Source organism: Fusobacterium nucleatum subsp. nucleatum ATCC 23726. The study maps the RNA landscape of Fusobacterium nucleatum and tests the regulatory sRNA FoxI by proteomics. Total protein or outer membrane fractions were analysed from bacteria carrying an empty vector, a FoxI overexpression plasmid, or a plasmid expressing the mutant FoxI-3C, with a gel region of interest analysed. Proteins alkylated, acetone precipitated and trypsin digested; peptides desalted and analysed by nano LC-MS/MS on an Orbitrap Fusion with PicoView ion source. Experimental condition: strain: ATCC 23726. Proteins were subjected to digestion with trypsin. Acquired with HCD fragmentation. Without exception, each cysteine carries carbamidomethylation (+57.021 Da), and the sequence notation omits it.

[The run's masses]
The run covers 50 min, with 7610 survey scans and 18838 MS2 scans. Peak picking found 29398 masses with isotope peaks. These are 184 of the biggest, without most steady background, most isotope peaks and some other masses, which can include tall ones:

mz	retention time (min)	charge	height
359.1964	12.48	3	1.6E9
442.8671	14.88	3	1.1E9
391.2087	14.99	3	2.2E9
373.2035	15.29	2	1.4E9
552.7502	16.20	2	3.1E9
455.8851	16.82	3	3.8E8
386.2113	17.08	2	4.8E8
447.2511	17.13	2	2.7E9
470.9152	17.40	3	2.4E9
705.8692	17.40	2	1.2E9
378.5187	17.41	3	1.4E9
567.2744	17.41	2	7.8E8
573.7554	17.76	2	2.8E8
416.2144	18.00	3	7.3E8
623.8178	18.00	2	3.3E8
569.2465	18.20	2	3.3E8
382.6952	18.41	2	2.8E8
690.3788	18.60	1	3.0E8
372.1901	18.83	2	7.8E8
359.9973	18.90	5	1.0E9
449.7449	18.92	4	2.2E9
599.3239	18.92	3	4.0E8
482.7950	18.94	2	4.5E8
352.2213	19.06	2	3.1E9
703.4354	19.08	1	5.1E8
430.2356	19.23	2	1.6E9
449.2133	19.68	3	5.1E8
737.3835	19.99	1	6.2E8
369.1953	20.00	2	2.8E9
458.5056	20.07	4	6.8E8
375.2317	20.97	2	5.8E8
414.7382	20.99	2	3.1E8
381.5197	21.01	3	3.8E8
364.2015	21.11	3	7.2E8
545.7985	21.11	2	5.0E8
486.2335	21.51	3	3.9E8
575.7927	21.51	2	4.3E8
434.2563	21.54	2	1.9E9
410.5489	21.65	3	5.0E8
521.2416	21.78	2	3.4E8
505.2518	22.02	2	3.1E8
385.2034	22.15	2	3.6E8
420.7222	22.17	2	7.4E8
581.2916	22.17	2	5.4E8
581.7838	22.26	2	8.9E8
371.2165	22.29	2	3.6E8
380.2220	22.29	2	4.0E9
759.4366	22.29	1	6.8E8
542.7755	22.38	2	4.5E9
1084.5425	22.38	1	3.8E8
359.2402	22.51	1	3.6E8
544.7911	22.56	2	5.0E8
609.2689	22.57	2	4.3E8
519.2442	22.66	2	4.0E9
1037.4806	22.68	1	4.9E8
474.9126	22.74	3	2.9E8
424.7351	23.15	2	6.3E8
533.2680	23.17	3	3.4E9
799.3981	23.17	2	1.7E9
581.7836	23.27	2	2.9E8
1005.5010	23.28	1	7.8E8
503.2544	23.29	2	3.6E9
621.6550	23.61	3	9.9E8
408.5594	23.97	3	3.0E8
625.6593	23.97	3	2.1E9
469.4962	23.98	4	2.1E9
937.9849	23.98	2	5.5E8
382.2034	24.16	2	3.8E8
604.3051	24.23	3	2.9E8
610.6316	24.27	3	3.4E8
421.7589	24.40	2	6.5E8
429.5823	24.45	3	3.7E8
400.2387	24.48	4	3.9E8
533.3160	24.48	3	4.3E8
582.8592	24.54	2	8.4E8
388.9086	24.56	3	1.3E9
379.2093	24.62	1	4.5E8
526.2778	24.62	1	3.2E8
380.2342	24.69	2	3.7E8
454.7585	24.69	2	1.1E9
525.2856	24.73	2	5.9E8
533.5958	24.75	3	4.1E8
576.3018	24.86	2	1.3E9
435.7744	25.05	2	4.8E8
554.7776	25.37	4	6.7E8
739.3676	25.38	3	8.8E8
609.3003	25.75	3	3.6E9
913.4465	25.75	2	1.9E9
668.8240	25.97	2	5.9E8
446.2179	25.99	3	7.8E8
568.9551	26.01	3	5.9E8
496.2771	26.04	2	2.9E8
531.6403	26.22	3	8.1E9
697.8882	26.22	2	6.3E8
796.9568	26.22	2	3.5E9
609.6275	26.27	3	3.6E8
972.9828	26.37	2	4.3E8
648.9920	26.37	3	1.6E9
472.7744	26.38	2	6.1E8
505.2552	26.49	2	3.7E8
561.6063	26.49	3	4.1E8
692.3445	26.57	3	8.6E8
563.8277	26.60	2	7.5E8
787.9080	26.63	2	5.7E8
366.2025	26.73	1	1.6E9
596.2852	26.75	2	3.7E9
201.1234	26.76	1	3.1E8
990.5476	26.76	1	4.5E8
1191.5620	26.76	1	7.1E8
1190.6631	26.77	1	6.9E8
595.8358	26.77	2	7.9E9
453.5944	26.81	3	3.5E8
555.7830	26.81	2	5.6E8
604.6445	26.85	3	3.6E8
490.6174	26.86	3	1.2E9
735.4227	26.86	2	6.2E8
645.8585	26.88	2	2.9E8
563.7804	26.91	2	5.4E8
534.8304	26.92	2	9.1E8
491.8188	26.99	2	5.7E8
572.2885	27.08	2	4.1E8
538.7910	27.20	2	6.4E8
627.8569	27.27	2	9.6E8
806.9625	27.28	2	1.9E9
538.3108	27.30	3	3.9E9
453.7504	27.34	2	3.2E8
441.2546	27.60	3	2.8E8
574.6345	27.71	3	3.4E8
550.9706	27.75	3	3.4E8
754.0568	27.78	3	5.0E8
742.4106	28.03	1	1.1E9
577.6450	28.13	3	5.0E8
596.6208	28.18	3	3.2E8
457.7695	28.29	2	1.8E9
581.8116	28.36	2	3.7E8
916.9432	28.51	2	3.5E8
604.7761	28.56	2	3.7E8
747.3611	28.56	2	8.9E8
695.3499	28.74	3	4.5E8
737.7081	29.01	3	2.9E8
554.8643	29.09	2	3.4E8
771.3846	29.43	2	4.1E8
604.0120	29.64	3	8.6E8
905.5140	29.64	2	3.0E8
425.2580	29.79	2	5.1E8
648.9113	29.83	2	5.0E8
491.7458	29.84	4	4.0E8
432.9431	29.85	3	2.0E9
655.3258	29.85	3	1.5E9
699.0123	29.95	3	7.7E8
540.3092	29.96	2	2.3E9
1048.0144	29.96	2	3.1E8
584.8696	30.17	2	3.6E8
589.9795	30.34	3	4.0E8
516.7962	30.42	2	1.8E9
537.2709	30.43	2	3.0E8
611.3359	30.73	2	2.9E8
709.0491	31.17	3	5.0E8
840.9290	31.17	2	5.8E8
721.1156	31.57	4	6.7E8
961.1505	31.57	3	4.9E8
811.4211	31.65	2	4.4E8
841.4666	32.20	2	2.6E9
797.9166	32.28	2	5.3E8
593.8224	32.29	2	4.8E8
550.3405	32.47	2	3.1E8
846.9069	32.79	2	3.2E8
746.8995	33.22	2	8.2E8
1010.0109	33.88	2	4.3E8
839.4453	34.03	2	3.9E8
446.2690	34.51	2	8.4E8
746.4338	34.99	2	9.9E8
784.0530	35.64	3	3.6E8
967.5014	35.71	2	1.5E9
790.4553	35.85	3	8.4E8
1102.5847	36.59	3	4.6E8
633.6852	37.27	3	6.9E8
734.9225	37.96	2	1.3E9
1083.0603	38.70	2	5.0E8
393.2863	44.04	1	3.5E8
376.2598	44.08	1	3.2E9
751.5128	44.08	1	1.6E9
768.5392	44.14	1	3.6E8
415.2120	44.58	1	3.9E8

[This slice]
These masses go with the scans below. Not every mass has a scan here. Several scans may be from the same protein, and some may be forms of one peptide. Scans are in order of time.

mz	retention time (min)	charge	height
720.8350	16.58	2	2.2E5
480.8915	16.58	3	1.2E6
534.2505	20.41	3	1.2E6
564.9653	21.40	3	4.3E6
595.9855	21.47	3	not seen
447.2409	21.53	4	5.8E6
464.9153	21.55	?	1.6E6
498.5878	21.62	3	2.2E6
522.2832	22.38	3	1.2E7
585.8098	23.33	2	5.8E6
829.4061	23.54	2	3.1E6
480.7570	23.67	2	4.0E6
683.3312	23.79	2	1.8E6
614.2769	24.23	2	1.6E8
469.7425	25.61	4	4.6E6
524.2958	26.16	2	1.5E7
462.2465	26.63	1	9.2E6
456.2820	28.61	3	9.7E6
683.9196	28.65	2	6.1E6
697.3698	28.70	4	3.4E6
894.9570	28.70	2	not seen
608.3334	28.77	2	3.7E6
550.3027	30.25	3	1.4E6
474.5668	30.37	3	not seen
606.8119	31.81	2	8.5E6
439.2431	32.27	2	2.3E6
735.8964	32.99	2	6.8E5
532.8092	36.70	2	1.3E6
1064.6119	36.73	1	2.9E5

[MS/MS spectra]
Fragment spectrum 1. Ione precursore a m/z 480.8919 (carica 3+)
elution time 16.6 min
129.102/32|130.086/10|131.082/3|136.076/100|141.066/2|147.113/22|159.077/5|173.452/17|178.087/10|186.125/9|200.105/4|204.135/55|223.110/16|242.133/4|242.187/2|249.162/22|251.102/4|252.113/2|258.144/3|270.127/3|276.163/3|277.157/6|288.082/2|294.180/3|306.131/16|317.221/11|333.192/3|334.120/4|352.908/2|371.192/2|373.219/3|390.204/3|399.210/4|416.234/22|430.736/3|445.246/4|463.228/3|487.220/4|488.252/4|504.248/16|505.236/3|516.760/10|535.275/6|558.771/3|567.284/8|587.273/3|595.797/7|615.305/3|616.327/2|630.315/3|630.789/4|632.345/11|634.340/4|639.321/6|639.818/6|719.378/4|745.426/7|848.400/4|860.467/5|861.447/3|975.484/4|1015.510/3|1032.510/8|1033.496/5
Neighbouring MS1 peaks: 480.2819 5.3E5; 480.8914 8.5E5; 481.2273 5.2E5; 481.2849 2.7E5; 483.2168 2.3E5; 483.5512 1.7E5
Fragment assignments:
147.113,y1
276.163,y2
390.204,y3
504.248,y4
632.345,y5
745.426,y6
373.219,y6(2+)
860.467,y7
430.736,y7(2+)
975.484,y8
488.252,y8(2+)
1032.510,y9
516.760,y9(2+)
567.284,y10(2+)
595.797,y11(2+)
639.321,y12(2+)
251.102,b2
129.102,y1-H2O
130.086,y1-NH3
258.144,y2-H2O
487.220,y4-NH3
615.305,y5-NH3
558.771,y10-NH3(2+)
587.273,y11-NH3(2+)
630.315,y12-H2O(2+)
630.789,y12-NH3(2+)
223.110,a2
131.082,GT-CO internal
159.077,GT internal
136.076,imm. Y
639.818,y12(2+) isotope
Peptide matches:
1) YSGTGDDLKNNEK (99%)
Source protein: Multifunctional fusion protein (rph, A0A2N6TI42)

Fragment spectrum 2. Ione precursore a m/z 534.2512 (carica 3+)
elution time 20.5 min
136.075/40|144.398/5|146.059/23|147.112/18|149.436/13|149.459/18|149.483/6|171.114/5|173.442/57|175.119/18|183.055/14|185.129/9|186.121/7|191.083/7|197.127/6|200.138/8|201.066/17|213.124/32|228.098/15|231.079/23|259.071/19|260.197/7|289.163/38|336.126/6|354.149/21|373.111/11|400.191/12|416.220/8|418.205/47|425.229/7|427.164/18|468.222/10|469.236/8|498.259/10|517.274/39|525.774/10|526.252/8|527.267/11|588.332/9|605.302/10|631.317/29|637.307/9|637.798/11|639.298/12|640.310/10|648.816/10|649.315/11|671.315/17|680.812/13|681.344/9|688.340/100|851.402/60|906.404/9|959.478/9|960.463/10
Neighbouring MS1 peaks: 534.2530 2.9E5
Fragment assignments: none
Peptide matches: no peptide assigned

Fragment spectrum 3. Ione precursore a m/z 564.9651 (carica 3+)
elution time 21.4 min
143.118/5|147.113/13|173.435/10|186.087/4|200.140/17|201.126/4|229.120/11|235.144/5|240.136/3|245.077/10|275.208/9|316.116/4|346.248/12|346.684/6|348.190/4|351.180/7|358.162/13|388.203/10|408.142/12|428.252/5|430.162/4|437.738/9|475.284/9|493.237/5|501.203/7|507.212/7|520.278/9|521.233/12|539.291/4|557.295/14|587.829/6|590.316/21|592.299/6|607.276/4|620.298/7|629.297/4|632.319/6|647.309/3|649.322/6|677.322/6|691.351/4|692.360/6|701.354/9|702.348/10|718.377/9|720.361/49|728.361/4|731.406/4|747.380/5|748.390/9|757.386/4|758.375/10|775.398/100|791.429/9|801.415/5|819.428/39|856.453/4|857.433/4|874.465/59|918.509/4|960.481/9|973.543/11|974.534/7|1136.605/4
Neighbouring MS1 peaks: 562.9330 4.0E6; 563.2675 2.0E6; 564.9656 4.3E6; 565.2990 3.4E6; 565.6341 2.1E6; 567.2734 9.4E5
Fragment assignments:
147.113,y1
275.208,y2
346.248,y3
475.284,y4
590.316,y5
718.377,y6
775.398,y7
388.203,y7(2+)
874.465,y8
437.738,y8(2+)
973.543,y9
1136.605,y10
747.380,y13(2+)
200.140,b2
428.252,b4
557.295,b5
720.361,b6
819.428,b7
918.509,b8
701.354,y6-NH3
351.180,y6-NH3(2+)
757.386,y7-H2O
758.375,y7-NH3
856.453,y8-H2O
857.433,y8-NH3
539.291,b5-H2O
702.348,b6-H2O
801.415,b7-H2O
692.360,a6
791.429,a7
186.087,GQ internal
201.126,LD-CO internal
229.120,LD internal
245.077,DE internal
316.116,DEA internal
358.162,LDE internal
408.142,DEY internal
430.162,GQDE internal
507.212,DEYV internal
Peptide matches:
1) AKLDEYVVGQDEAKK (99%)
Source protein: ATP-dependent Clp protease ATP-binding subunit ClpX (clpX, Q8RHJ9)

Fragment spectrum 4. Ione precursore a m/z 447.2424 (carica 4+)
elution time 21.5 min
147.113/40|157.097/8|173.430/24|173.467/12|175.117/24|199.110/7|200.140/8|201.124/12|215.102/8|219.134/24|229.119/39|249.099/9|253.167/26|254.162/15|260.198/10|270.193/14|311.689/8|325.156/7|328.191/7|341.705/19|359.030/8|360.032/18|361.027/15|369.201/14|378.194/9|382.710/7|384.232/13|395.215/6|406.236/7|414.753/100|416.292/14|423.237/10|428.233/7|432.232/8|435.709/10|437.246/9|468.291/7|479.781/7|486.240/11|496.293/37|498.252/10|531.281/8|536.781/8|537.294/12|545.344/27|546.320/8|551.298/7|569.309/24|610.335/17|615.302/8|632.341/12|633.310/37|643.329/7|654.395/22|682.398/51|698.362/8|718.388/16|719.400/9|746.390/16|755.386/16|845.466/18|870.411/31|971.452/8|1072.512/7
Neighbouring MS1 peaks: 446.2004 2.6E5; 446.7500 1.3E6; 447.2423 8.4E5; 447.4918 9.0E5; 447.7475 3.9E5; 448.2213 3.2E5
Fragment assignments:
175.117,y1
416.292,y3
545.344,y4
682.398,y5
341.705,y5(2+)
845.466,y6
423.237,y6(2+)
479.781,y7(2+)
270.193,b2
496.293,b4
643.329,b5
200.140,y3-NH3(2+)
253.167,b2-NH3
468.291,a4
Peptide matches:
1) IRPEM(+15.99)ANLYHELKR (99%)
Source protein: phosphoserine phosphatase (FN0091, Q8RH24)

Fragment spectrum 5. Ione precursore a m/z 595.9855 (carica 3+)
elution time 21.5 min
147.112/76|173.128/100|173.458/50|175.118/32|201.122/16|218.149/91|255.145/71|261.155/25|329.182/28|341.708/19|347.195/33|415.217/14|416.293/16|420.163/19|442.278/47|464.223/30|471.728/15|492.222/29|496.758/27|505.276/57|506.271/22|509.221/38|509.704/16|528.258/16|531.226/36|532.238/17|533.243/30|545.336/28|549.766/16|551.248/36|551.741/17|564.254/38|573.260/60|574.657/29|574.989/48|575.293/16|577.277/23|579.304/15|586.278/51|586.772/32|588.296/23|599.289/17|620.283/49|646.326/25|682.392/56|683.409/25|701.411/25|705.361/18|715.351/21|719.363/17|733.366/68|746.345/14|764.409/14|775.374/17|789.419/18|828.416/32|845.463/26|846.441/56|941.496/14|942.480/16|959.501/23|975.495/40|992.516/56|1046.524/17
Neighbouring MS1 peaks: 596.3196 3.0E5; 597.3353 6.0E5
The same neutral mass as scan 4, at another charge and at about the same time. The peaks in common include that scan's y1, y3, y4, y5, y5(2+) and y6.
Fragment assignments:
175.118,y1
416.293,y3
545.336,y4
682.392,y5
341.708,y5(2+)
845.463,y6
828.416,b7
941.496,b8
764.409,b7-CH4SO
733.366,b12-H2O(2+)
Peptide matches:
1) IRPEM(+15.99)ANLYHELKR (90%)
Source protein: phosphoserine phosphatase (FN0091, Q8RH24)

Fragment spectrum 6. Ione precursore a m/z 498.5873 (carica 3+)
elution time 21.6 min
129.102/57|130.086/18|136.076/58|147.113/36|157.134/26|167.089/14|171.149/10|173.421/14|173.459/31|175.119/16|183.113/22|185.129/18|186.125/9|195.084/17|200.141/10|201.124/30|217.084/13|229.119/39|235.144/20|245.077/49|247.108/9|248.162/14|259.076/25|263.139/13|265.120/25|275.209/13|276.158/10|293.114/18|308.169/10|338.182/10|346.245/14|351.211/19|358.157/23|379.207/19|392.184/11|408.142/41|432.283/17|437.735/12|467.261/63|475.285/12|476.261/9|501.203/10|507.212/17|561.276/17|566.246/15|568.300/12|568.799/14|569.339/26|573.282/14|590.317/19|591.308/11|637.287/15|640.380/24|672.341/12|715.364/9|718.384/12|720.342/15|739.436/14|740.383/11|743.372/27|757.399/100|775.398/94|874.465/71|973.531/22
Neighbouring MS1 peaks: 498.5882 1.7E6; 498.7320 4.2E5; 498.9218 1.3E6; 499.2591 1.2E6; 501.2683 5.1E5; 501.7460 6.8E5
Against scan 3, this peptide measures about 199.13 Da lighter. The peaks in common include scan 3's y3, y4, y5, y6, y7, y8, y8(2+) and y9. Moved by the same mass: that scan's b4 to 229.119 (b2 here), b5 to 358.157 (b3 here).
Fragment assignments:
147.113,y1
275.209,y2
346.245,y3
475.285,y4
590.317,y5
718.384,y6
775.398,y7
874.465,y8
437.735,y8(2+)
973.531,y9
568.799,y10(2+)
229.119,b2
358.157,b3
129.102,y1-H2O
130.086,y1-NH3
573.282,y5-NH3
757.399,y7-H2O
201.124,a2
200.141,AK internal
217.084,DE-CO internal
235.144,YV-CO internal
245.077,DE internal
263.139,YV internal
265.120,EY-CO internal
293.114,EY internal
392.184,EYV internal
408.142,DEY internal
136.076,imm. Y
Peptide matches:
1) LDEYVVGQDEAKK (99%)
Source protein: ATP-dependent Clp protease ATP-binding subunit ClpX (clpX, Q8RHJ9)

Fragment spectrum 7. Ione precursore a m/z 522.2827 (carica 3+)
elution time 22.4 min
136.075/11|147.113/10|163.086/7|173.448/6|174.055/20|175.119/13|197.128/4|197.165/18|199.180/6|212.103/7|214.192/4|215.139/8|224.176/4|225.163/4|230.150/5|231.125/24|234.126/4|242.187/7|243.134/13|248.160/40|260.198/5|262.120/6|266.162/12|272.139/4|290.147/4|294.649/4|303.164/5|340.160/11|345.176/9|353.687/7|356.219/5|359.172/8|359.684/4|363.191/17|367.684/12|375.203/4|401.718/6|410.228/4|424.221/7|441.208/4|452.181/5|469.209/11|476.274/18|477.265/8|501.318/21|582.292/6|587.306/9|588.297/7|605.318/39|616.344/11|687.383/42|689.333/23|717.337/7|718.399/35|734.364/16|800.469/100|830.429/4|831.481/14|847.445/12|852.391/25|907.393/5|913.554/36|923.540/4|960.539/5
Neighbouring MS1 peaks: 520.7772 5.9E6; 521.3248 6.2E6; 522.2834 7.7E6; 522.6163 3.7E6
Fragment assignments:
147.113,y1
248.160,y2
363.191,y3
476.274,y4
718.399,y6
831.481,y7
266.162,b2
477.265,b4
605.318,b5
303.164,b5(2+)
734.364,b6
367.684,b6(2+)
847.445,b7
424.221,b7(2+)
960.539,b8
230.150,y2-H2O
345.176,y3-H2O
587.306,b5-H2O
588.297,b5-NH3
294.649,b5-NH3(2+)
717.337,b6-NH3
359.172,b6-NH3(2+)
830.429,b7-NH3
356.219,ELI internal
469.209,PNQE internal
582.292,PNQEL internal
Peptide matches:
1) KHPNQELIEIDTK (99%)
Source protein: ATP-dependent Clp protease ATP-binding subunit ClpX (clpX, Q8RHJ9)
Another precursor seems to contribute: KIIADNIVR/2 at m/z 521.32, with y1 175.119, b2 242.187, y4 501.318, y5 616.344, y6 687.383, y7 800.469, y8 913.554

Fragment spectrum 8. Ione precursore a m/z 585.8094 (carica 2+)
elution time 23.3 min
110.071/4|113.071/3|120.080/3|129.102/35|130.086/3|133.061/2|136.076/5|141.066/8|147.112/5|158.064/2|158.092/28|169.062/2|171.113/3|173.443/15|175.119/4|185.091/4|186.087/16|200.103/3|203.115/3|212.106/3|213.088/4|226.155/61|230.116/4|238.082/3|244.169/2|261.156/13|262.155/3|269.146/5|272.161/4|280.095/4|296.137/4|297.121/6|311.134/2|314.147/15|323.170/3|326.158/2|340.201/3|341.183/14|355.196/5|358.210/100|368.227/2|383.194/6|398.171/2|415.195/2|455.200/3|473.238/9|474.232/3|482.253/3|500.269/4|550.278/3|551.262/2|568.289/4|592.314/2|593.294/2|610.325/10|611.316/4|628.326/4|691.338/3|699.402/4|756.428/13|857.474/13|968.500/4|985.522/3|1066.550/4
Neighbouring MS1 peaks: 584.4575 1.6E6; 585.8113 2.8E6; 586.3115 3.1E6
Fragment assignments:
133.061,y1
261.156,y2
358.210,y3
473.238,y4
699.402,y6
756.428,y7
857.474,y8
186.087,b2
314.147,b3
415.195,b4
340.201,y3-H2O
341.183,y3-NH3
968.500,y9-NH3
169.062,b2-NH3
296.137,b3-H2O
297.121,b3-NH3
398.171,b4-NH3
158.092,a2
171.113,GL internal
185.091,DP-CO internal
200.103,AQ internal
213.088,DP internal
226.155,PK internal
230.116,QT internal
272.161,TGL internal
Peptide matches:
1) NAQTGLLDPKN (99%)
Source protein: phosphoserine phosphatase (FN0091, Q8RH24)

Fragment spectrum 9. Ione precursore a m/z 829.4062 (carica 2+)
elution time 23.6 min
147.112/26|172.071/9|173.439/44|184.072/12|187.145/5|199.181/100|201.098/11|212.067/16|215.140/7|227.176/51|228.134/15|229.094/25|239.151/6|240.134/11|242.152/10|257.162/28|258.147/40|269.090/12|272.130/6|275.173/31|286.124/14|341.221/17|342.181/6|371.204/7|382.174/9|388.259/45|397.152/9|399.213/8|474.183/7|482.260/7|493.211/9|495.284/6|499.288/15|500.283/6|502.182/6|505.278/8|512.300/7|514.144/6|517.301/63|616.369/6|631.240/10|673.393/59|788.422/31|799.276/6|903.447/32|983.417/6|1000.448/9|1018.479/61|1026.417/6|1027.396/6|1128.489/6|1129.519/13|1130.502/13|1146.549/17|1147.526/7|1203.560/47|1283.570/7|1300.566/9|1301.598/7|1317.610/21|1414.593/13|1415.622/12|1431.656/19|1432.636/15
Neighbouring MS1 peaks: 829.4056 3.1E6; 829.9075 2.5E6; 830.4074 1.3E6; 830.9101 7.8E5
Fragment assignments:
147.112,y1
275.173,y2
388.259,y3
517.301,y4
616.369,y5
673.393,y6
788.422,y7
903.447,y8
1018.479,y9
1146.549,y10
1203.560,y11
1317.610,y12
1431.656,y13
227.176,b2
341.221,b3
257.162,y2-H2O
258.147,y2-NH3
499.288,y4-H2O
500.283,y4-NH3
1129.519,y10-NH3
1300.566,y12-NH3
199.181,a2
172.071,NG internal
201.098,NN-CO internal
228.134,LN internal
229.094,NN internal
242.152,LQ internal
342.181,LNN internal
Peptide matches:
1) ILNNGQDDDGVELQK (99%)
Source protein: ATP-dependent Clp protease ATP-binding subunit ClpX (clpX, Q8RHJ9)

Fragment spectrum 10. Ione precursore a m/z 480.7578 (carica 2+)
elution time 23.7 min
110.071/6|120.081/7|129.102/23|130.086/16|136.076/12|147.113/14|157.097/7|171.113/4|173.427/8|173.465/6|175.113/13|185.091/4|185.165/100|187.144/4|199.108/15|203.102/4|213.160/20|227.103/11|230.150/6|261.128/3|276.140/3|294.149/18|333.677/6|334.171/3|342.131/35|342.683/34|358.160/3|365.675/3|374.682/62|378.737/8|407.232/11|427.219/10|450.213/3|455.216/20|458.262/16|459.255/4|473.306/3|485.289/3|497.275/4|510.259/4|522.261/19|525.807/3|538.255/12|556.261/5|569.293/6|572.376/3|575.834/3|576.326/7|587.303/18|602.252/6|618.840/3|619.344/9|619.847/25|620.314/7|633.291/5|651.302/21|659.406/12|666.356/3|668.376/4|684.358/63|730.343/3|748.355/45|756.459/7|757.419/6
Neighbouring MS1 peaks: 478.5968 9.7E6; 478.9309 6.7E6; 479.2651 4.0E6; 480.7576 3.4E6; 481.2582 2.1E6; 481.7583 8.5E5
Fragment assignments:
147.113,y1
294.149,y2
407.232,y3
522.261,y4
651.302,y5
748.355,y6
374.682,y6(2+)
213.160,b2
129.102,y1-H2O
130.086,y1-NH3
230.150,y2-CH4SO
276.140,y2-H2O
458.262,y4-CH4SO
587.303,y5-CH4SO
633.291,y5-H2O
684.358,y6-CH4SO
730.343,y6-H2O
342.683,y6-CH4SO(2+)
365.675,y6-H2O(2+)
185.165,a2
199.108,PE-CO internal
227.103,PE internal
261.128,LM(+15.99) internal
342.131,PED internal
358.160,EDL internal
455.216,LPED internal
602.252,PEDLM(+15.99) internal
Peptide matches:
1) VLPEDLM(+15.99)K (99%)
Source protein: ATP-dependent Clp protease ATP-binding subunit ClpX (clpX, Q8RHJ9)

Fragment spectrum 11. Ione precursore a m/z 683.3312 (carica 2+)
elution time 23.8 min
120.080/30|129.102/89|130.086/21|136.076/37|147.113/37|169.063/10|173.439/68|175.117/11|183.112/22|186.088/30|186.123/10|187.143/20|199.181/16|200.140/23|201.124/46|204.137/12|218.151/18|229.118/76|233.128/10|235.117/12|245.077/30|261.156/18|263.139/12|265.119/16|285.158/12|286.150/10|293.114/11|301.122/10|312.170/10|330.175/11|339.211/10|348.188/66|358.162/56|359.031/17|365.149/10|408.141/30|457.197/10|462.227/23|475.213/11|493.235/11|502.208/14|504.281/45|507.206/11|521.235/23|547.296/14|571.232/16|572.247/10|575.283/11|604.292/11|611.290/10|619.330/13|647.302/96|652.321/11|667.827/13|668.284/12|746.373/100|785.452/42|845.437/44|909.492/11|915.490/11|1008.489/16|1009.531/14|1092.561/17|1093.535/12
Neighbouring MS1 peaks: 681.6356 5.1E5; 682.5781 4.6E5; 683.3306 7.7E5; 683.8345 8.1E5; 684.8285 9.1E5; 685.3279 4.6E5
Relative to scan 6, this peptide measures about 128.09 Da lighter. Recurring here: that scan's b2, b3 and y1. Shifted by that mass: scan 6's y3 to 218.151 (y2 here), y5 to 462.227 (y4 here), y7 to 647.302 (y6 here), y8 to 746.373 (y7 here), y9 to 845.437 (y8 here).
Fragment assignments:
147.113,y1
218.151,y2
462.227,y4
647.302,y6
746.373,y7
845.437,y8
1008.489,y9
229.118,b2
358.162,b3
129.102,y1-H2O
130.086,y1-NH3
200.140,y2-H2O
201.124,a2
285.158,VGQ internal
408.141,DEY internal
136.076,imm. Y
Peptide matches:
1) LDEYVVGQDEAK (99%)
Source protein: ATP-dependent Clp protease ATP-binding subunit ClpX (clpX, Q8RHJ9)

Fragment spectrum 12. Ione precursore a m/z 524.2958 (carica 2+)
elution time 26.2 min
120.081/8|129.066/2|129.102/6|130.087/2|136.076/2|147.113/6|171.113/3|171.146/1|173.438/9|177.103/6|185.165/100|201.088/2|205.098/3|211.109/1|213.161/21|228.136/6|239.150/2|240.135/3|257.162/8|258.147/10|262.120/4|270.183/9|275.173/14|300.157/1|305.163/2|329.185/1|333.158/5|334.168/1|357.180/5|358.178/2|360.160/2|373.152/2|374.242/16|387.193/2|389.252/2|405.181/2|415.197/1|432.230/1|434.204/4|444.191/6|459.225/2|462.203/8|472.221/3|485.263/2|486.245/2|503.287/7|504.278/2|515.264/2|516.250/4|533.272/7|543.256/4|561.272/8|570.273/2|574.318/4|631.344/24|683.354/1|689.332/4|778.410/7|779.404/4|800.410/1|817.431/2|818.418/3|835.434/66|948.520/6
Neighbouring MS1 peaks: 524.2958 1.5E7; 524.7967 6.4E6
Fragment assignments:
147.113,y1
275.173,y2
374.242,y3
503.287,y4
574.318,y5
631.344,y6
778.410,y7
835.434,y8
948.520,y9
213.161,b2
270.183,b3
129.102,y1-H2O
130.087,y1-NH3
257.162,y2-H2O
258.147,y2-NH3
817.431,y8-H2O
185.165,a2
129.066,GA internal
171.113,IG internal
177.103,GF-CO internal
201.088,AE internal
205.098,GF internal
228.136,VQ internal
262.120,GFG internal
300.157,AEV internal
333.158,GFGA internal
357.180,EVQ internal
405.181,FGAE internal
120.081,imm. F
Peptide matches:
1) VIGFGAEVQK (99%)
Source protein: ATP-dependent Clp protease ATP-binding subunit ClpX (clpX, Q8RHJ9)

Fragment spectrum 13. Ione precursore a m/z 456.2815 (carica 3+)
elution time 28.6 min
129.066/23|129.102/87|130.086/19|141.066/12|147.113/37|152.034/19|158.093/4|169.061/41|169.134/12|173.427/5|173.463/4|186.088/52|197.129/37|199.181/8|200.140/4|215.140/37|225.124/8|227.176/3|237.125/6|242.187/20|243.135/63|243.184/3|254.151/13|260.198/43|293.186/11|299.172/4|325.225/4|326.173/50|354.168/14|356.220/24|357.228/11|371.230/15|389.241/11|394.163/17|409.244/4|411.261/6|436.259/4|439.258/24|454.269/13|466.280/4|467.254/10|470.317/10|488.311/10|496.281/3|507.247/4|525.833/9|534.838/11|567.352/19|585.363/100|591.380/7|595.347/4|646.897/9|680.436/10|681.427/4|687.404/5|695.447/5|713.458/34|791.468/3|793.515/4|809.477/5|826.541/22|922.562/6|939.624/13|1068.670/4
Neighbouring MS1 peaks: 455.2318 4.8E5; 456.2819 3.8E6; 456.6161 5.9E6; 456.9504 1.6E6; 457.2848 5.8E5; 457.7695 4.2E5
Fragment assignments:
147.113,y1
260.198,y2
389.241,y3
488.311,y4
585.363,y5
293.186,y5(2+)
713.458,y6
826.541,y7
939.624,y8
470.317,y8(2+)
1068.670,y9
534.838,y9(2+)
591.380,y10(2+)
186.088,b2
299.172,b3
129.102,y1-H2O
130.086,y1-NH3
242.187,y2-H2O
371.230,y3-H2O
567.352,y5-H2O
695.447,y6-H2O
525.833,y9-H2O(2+)
646.897,y11-NH3(2+)
169.061,b2-NH3
158.093,a2
169.134,PV-CO internal
197.129,PV internal
199.181,LL-CO internal
215.140,IE-CO internal
225.124,IE-H2O internal
227.176,LL internal
243.135,IE internal
325.225,KPV internal
326.173,PVE internal
356.220,IEL internal
439.258,PVEI internal
454.269,KPVE internal
Peptide matches:
1) GQIELLKPVEIK (99%)
Source protein: a variant or close relative of ATP-dependent Clp protease ATP-binding subunit ClpX (clpX, Q8RHJ9)

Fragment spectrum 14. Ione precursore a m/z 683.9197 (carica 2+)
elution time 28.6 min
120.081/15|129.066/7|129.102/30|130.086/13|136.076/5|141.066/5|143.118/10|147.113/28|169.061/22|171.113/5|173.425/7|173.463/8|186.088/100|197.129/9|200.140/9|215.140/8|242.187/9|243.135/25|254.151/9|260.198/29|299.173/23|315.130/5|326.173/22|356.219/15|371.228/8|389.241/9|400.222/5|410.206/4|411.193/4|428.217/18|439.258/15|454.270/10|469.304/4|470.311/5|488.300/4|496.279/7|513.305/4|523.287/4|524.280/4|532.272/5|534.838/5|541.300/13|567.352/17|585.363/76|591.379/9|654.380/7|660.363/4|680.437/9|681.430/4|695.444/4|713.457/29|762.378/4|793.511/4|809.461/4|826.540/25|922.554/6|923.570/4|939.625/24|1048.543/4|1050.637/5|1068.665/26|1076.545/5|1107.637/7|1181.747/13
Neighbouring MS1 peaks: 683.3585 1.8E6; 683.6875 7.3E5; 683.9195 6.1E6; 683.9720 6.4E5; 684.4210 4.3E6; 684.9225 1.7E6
The same neutral mass as scan 13, at another charge and at about the same time. Shared peaks include that scan's y5, y6, y7, y8, y8(2+), y9, y9(2+) and y10(2+).
Fragment assignments:
147.113,y1
260.198,y2
389.241,y3
488.300,y4
585.363,y5
713.457,y6
826.540,y7
939.625,y8
470.311,y8(2+)
1068.665,y9
534.838,y9(2+)
1181.747,y10
591.379,y10(2+)
186.088,b2
299.173,b3
428.217,b4
541.300,b5
654.380,b6
1107.637,b10
129.102,y1-H2O
130.086,y1-NH3
242.187,y2-H2O
371.228,y3-H2O
567.352,y5-H2O
695.444,y6-H2O
169.061,b2-NH3
410.206,b4-H2O
411.193,b4-NH3
523.287,b5-H2O
524.280,b5-NH3
400.222,a4
513.305,a5
197.129,PV internal
215.140,IE-CO internal
243.135,IE internal
326.173,PVE internal
356.219,IEL internal
439.258,PVEI internal
454.270,KPVE internal
469.304,IELL internal
Peptide matches:
1) GQIELLKPVEIK (99%)
Source protein: a variant or close relative of ATP-dependent Clp protease ATP-binding subunit ClpX (clpX, Q8RHJ9)

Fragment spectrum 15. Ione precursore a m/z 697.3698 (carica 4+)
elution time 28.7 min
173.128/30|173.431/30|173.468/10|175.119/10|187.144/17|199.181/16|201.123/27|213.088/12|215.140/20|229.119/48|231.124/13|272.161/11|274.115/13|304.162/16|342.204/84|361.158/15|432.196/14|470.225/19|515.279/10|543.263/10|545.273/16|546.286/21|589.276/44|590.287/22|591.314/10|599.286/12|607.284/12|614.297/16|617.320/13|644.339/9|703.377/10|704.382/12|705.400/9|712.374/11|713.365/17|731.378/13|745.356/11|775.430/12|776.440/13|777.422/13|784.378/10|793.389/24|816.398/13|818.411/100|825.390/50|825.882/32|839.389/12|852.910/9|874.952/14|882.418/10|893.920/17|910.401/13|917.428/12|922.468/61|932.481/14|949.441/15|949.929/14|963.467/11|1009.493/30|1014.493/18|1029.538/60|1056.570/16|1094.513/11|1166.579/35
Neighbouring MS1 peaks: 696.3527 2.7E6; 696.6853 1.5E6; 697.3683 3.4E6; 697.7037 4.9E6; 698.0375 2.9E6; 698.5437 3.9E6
Fragment assignments: none
Peptide matches: no peptide assigned

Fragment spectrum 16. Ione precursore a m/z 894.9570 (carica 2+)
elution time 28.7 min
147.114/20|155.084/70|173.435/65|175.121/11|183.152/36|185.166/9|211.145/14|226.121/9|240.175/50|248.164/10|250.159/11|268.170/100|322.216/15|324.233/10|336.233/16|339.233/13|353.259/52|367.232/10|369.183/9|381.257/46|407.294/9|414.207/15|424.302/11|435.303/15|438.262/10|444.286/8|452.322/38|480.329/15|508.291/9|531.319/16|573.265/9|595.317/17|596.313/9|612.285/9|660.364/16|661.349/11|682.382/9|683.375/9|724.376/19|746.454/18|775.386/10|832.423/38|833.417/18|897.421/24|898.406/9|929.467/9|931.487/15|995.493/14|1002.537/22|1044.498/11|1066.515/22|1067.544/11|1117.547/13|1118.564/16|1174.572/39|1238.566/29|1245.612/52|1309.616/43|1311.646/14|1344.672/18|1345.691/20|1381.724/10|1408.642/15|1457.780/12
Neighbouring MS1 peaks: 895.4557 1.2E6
Fragment assignments:
147.114,y1
248.164,y2
508.291,y4
595.317,y5
724.376,y6
995.493,y9
1066.515,y10
1238.566,y12
1309.616,y13
1408.642,y14
155.084,b2
268.170,b3
381.257,b4
480.329,b5
444.286,y4-CH4SO
531.319,y5-CH4SO
660.364,y6-CH4SO
931.487,y9-CH4SO
1117.547,y11-CH4SO
1174.572,y12-CH4SO
1245.612,y13-CH4SO
1344.672,y14-CH4SO
250.159,b3-H2O
240.175,a3
353.259,a4
324.233,PIL internal
Peptide matches:
1) GPILVAGDAVGDESM(+15.99)LTK (99%)
Source protein: phosphoserine phosphatase (FN0091, Q8RH24)

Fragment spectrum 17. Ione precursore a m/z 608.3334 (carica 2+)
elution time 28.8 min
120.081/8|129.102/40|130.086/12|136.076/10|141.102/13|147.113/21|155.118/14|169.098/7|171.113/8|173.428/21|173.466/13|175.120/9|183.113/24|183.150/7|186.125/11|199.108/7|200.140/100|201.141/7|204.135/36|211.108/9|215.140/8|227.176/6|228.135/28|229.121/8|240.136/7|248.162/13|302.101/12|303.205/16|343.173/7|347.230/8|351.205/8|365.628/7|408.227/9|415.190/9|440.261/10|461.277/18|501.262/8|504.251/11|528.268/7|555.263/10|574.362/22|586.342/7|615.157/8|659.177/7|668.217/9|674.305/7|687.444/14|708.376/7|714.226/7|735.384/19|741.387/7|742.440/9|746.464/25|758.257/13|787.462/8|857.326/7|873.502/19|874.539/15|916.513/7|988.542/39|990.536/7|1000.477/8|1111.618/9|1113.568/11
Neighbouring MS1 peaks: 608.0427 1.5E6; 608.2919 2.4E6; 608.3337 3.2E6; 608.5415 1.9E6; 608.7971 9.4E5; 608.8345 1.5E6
Fragment assignments:
147.113,y1
248.162,y2
347.230,y3
461.277,y4
574.362,y5
687.444,y6
873.502,y8
988.542,y9
228.135,b2
129.102,y1-H2O
130.086,y1-NH3
211.108,b2-NH3
200.140,a2
302.101,DGE internal
201.141,a2 isotope
Peptide matches:
1) NLDGEILNVTK (99%)
Source protein: phosphoserine phosphatase (FN0091, Q8RH24)

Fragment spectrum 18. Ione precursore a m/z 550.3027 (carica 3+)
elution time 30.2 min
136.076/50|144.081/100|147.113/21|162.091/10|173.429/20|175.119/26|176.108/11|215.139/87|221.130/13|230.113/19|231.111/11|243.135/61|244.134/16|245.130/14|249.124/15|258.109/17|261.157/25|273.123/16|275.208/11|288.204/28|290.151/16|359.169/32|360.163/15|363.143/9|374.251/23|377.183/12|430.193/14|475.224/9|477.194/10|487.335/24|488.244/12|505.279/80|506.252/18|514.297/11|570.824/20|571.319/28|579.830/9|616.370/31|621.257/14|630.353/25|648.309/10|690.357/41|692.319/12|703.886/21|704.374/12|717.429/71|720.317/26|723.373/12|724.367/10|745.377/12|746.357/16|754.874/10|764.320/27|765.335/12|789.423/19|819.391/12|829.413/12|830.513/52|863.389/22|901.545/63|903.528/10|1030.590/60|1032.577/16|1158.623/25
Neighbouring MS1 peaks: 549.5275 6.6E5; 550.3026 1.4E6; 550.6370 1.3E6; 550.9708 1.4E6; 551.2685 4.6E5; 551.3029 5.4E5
Fragment assignments:
175.119,y1
374.251,y3
487.335,y4
616.370,y5
717.429,y6
830.513,y7
901.545,y8
1030.590,y9
579.830,y10(2+)
630.353,y11(2+)
703.886,y12(2+)
243.135,b2
819.391,b7
570.824,y10-H2O(2+)
571.319,y10-NH3(2+)
215.139,a2
359.169,FTQ-H2O internal
377.183,FTQ internal
430.193,TQEA internal
Peptide matches:
1) LEFTQEALTEIAKR (99%)
Source protein: ATP-dependent Clp protease ATP-binding subunit ClpX (clpX, Q8RHJ9)

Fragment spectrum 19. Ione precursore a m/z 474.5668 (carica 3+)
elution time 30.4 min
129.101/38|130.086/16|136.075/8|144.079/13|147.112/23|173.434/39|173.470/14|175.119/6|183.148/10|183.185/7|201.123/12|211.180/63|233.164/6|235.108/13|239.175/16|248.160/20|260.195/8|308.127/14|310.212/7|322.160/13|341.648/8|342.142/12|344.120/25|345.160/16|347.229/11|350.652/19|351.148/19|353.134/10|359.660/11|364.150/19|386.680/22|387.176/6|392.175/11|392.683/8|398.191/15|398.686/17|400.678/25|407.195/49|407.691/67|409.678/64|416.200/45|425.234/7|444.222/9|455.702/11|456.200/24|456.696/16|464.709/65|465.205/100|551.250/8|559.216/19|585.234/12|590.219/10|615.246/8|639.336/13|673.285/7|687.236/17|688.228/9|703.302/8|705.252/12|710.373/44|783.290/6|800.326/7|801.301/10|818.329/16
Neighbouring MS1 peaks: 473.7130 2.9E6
Fragment assignments: none
Peptide matches: not identified

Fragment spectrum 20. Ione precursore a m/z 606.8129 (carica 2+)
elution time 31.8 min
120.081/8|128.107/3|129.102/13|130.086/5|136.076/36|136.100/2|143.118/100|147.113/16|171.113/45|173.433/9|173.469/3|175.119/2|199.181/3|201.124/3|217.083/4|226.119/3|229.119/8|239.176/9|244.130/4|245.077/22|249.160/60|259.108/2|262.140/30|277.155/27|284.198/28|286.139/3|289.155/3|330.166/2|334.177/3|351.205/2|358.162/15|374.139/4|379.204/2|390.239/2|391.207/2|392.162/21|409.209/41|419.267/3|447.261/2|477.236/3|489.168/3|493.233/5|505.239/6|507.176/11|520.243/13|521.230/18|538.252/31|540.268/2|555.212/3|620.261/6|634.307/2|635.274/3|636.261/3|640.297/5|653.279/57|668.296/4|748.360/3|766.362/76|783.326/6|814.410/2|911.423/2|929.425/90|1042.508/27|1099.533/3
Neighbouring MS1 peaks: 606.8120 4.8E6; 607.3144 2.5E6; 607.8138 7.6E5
Fragment assignments:
147.113,y1
262.140,y2
409.209,y3
538.252,y4
653.279,y5
766.362,y6
929.425,y7
1042.508,y8
171.113,b2
284.198,b3
447.261,b4
129.102,y1-H2O
130.086,y1-NH3
244.130,y2-H2O
520.243,y4-H2O
521.230,y4-NH3
635.274,y5-H2O
911.423,y7-H2O
143.118,a2
419.267,a4
201.124,ID-CO internal
217.083,DE-CO internal
229.119,ID internal
245.077,DE internal
249.160,IY-CO internal
277.155,IY internal
358.162,IDE internal
390.239,IIY internal
507.176,DEFD internal
120.081,imm. F
136.076,imm. Y
Peptide matches:
1) GIIYIDEFDK (99%)
Source protein: ATP-dependent Clp protease ATP-binding subunit ClpX (clpX, Q8RHJ9)

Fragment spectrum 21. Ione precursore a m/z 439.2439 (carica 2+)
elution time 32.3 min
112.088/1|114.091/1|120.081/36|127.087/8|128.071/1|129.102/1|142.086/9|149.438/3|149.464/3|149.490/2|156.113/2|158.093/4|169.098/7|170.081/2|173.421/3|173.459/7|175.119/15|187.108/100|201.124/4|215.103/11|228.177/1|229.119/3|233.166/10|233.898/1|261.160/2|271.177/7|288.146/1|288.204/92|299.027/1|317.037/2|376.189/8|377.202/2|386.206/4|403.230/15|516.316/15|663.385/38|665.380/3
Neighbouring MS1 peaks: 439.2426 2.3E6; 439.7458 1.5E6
Fragment assignments:
175.119,y1
288.204,y2
403.230,y3
516.316,y4
663.385,y5
215.103,b2
158.093,y1-NH3
271.177,y2-NH3
386.206,y3-NH3
187.108,a2
201.124,LD-CO internal
229.119,LD internal
233.166,FL-CO internal
261.160,FL internal
376.189,FLD internal
112.088,imm. R-NH3
120.081,imm. F
Peptide matches:
1) DVFLDLR (99%)
Source protein: Phosphoglucosamine mutase (glmM, Q8R6A7)

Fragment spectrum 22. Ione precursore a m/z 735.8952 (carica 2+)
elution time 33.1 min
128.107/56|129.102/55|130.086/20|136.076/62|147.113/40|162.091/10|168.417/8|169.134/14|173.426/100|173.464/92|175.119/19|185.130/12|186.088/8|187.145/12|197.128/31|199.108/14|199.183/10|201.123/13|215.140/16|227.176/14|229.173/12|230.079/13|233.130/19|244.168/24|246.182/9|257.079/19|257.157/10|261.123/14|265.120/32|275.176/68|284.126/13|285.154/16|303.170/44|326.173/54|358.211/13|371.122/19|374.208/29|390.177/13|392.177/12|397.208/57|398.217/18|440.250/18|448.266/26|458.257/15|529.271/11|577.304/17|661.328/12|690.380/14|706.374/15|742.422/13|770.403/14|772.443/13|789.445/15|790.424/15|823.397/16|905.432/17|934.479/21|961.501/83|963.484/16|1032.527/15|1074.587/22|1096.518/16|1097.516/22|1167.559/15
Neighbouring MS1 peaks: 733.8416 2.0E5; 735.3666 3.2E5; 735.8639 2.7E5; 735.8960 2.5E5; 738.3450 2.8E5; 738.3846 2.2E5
Fragment assignments:
175.119,y1
577.304,y5
690.380,y6
789.445,y7
961.501,y9
1074.587,y10
197.128,b2
326.173,b3
397.208,b4
529.271,y10-NH3(2+)
169.134,a2
Peptide matches:
1) (+26.02)-LGEAIGDVIVESSR (90%)
Source protein: phosphoserine phosphatase (FN0091, Q8RH24)

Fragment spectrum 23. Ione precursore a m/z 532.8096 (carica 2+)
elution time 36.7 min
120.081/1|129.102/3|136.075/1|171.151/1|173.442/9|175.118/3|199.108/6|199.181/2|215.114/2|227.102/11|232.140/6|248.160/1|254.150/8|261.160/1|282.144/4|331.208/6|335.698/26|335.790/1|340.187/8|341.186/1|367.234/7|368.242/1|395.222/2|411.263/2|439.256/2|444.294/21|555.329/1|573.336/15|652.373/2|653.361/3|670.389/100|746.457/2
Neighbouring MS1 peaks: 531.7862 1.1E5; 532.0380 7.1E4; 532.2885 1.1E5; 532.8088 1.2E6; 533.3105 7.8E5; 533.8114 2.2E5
Fragment assignments:
175.118,y1
232.140,y2
331.208,y3
444.294,y4
573.336,y5
670.389,y6
335.698,y6(2+)
282.144,b3
395.222,b4
215.114,y2-NH3
555.329,y5-H2O
652.373,y6-H2O
653.361,y6-NH3
254.150,a3
367.234,a4
199.108,PE-CO internal
227.102,PE internal
340.187,IPE internal
439.256,PELV internal
Peptide matches:
1) (-17.03)-QGIIPELVGR (99%)
Source protein: ATP-dependent Clp protease ATP-binding subunit ClpX (clpX, Q8RHJ9)

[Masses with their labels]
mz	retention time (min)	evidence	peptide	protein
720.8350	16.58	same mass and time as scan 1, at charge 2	YSGTGDDLKNNEK	rph
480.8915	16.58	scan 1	YSGTGDDLKNNEK	rph
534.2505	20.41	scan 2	no label	-
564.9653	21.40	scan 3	AKLDEYVVGQDEAKK	clpX
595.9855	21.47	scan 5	IRPEM(+15.99)ANLYHELKR	phosphoserine phosphatase (Q8RH24)
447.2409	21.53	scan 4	IRPEM(+15.99)ANLYHELKR	phosphoserine phosphatase (Q8RH24)
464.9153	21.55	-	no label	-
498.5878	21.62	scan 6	LDEYVVGQDEAKK	clpX
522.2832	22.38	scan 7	KHPNQELIEIDTK	clpX
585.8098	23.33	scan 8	NAQTGLLDPKN	phosphoserine phosphatase (Q8RH24)
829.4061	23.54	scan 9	ILNNGQDDDGVELQK	clpX
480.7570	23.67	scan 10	VLPEDLM(+15.99)K	clpX
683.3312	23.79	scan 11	LDEYVVGQDEAK	clpX
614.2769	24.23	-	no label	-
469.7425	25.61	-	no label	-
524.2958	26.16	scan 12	VIGFGAEVQK	clpX
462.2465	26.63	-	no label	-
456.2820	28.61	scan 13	GQIELLKPVEIK	a variant or close relative of clpX
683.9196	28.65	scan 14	GQIELLKPVEIK	a variant or close relative of clpX
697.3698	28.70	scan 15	no label	-
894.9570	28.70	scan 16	GPILVAGDAVGDESM(+15.99)LTK	phosphoserine phosphatase (Q8RH24)
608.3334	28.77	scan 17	NLDGEILNVTK	phosphoserine phosphatase (Q8RH24)
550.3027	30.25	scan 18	LEFTQEALTEIAKR	clpX
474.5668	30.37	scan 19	no label	-
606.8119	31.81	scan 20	GIIYIDEFDK	clpX
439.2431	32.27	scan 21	DVFLDLR	glmM
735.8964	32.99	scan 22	(+26.02)-LGEAIGDVIVESSR	phosphoserine phosphatase (Q8RH24)
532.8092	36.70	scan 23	(-17.03)-QGIIPELVGR	clpX
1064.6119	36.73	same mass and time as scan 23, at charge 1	(-17.03)-QGIIPELVGR	clpX

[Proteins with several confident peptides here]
- Scans 3, 6, 7, 9, 10, 11, 12, 13, 14, 18, 20 and 23: 11 peptides of ATP-dependent Clp protease ATP-binding subunit ClpX (clpX, Q8RHJ9) or of its close relatives.
- Scans 4, 5, 8, 16, 17 and 22: 5 peptides of phosphoserine phosphatase (FN0091, Q8RH24). These scans cover residues 90-100, 184-197, 216-229, 308-325 and 356-366 of its 366 residues.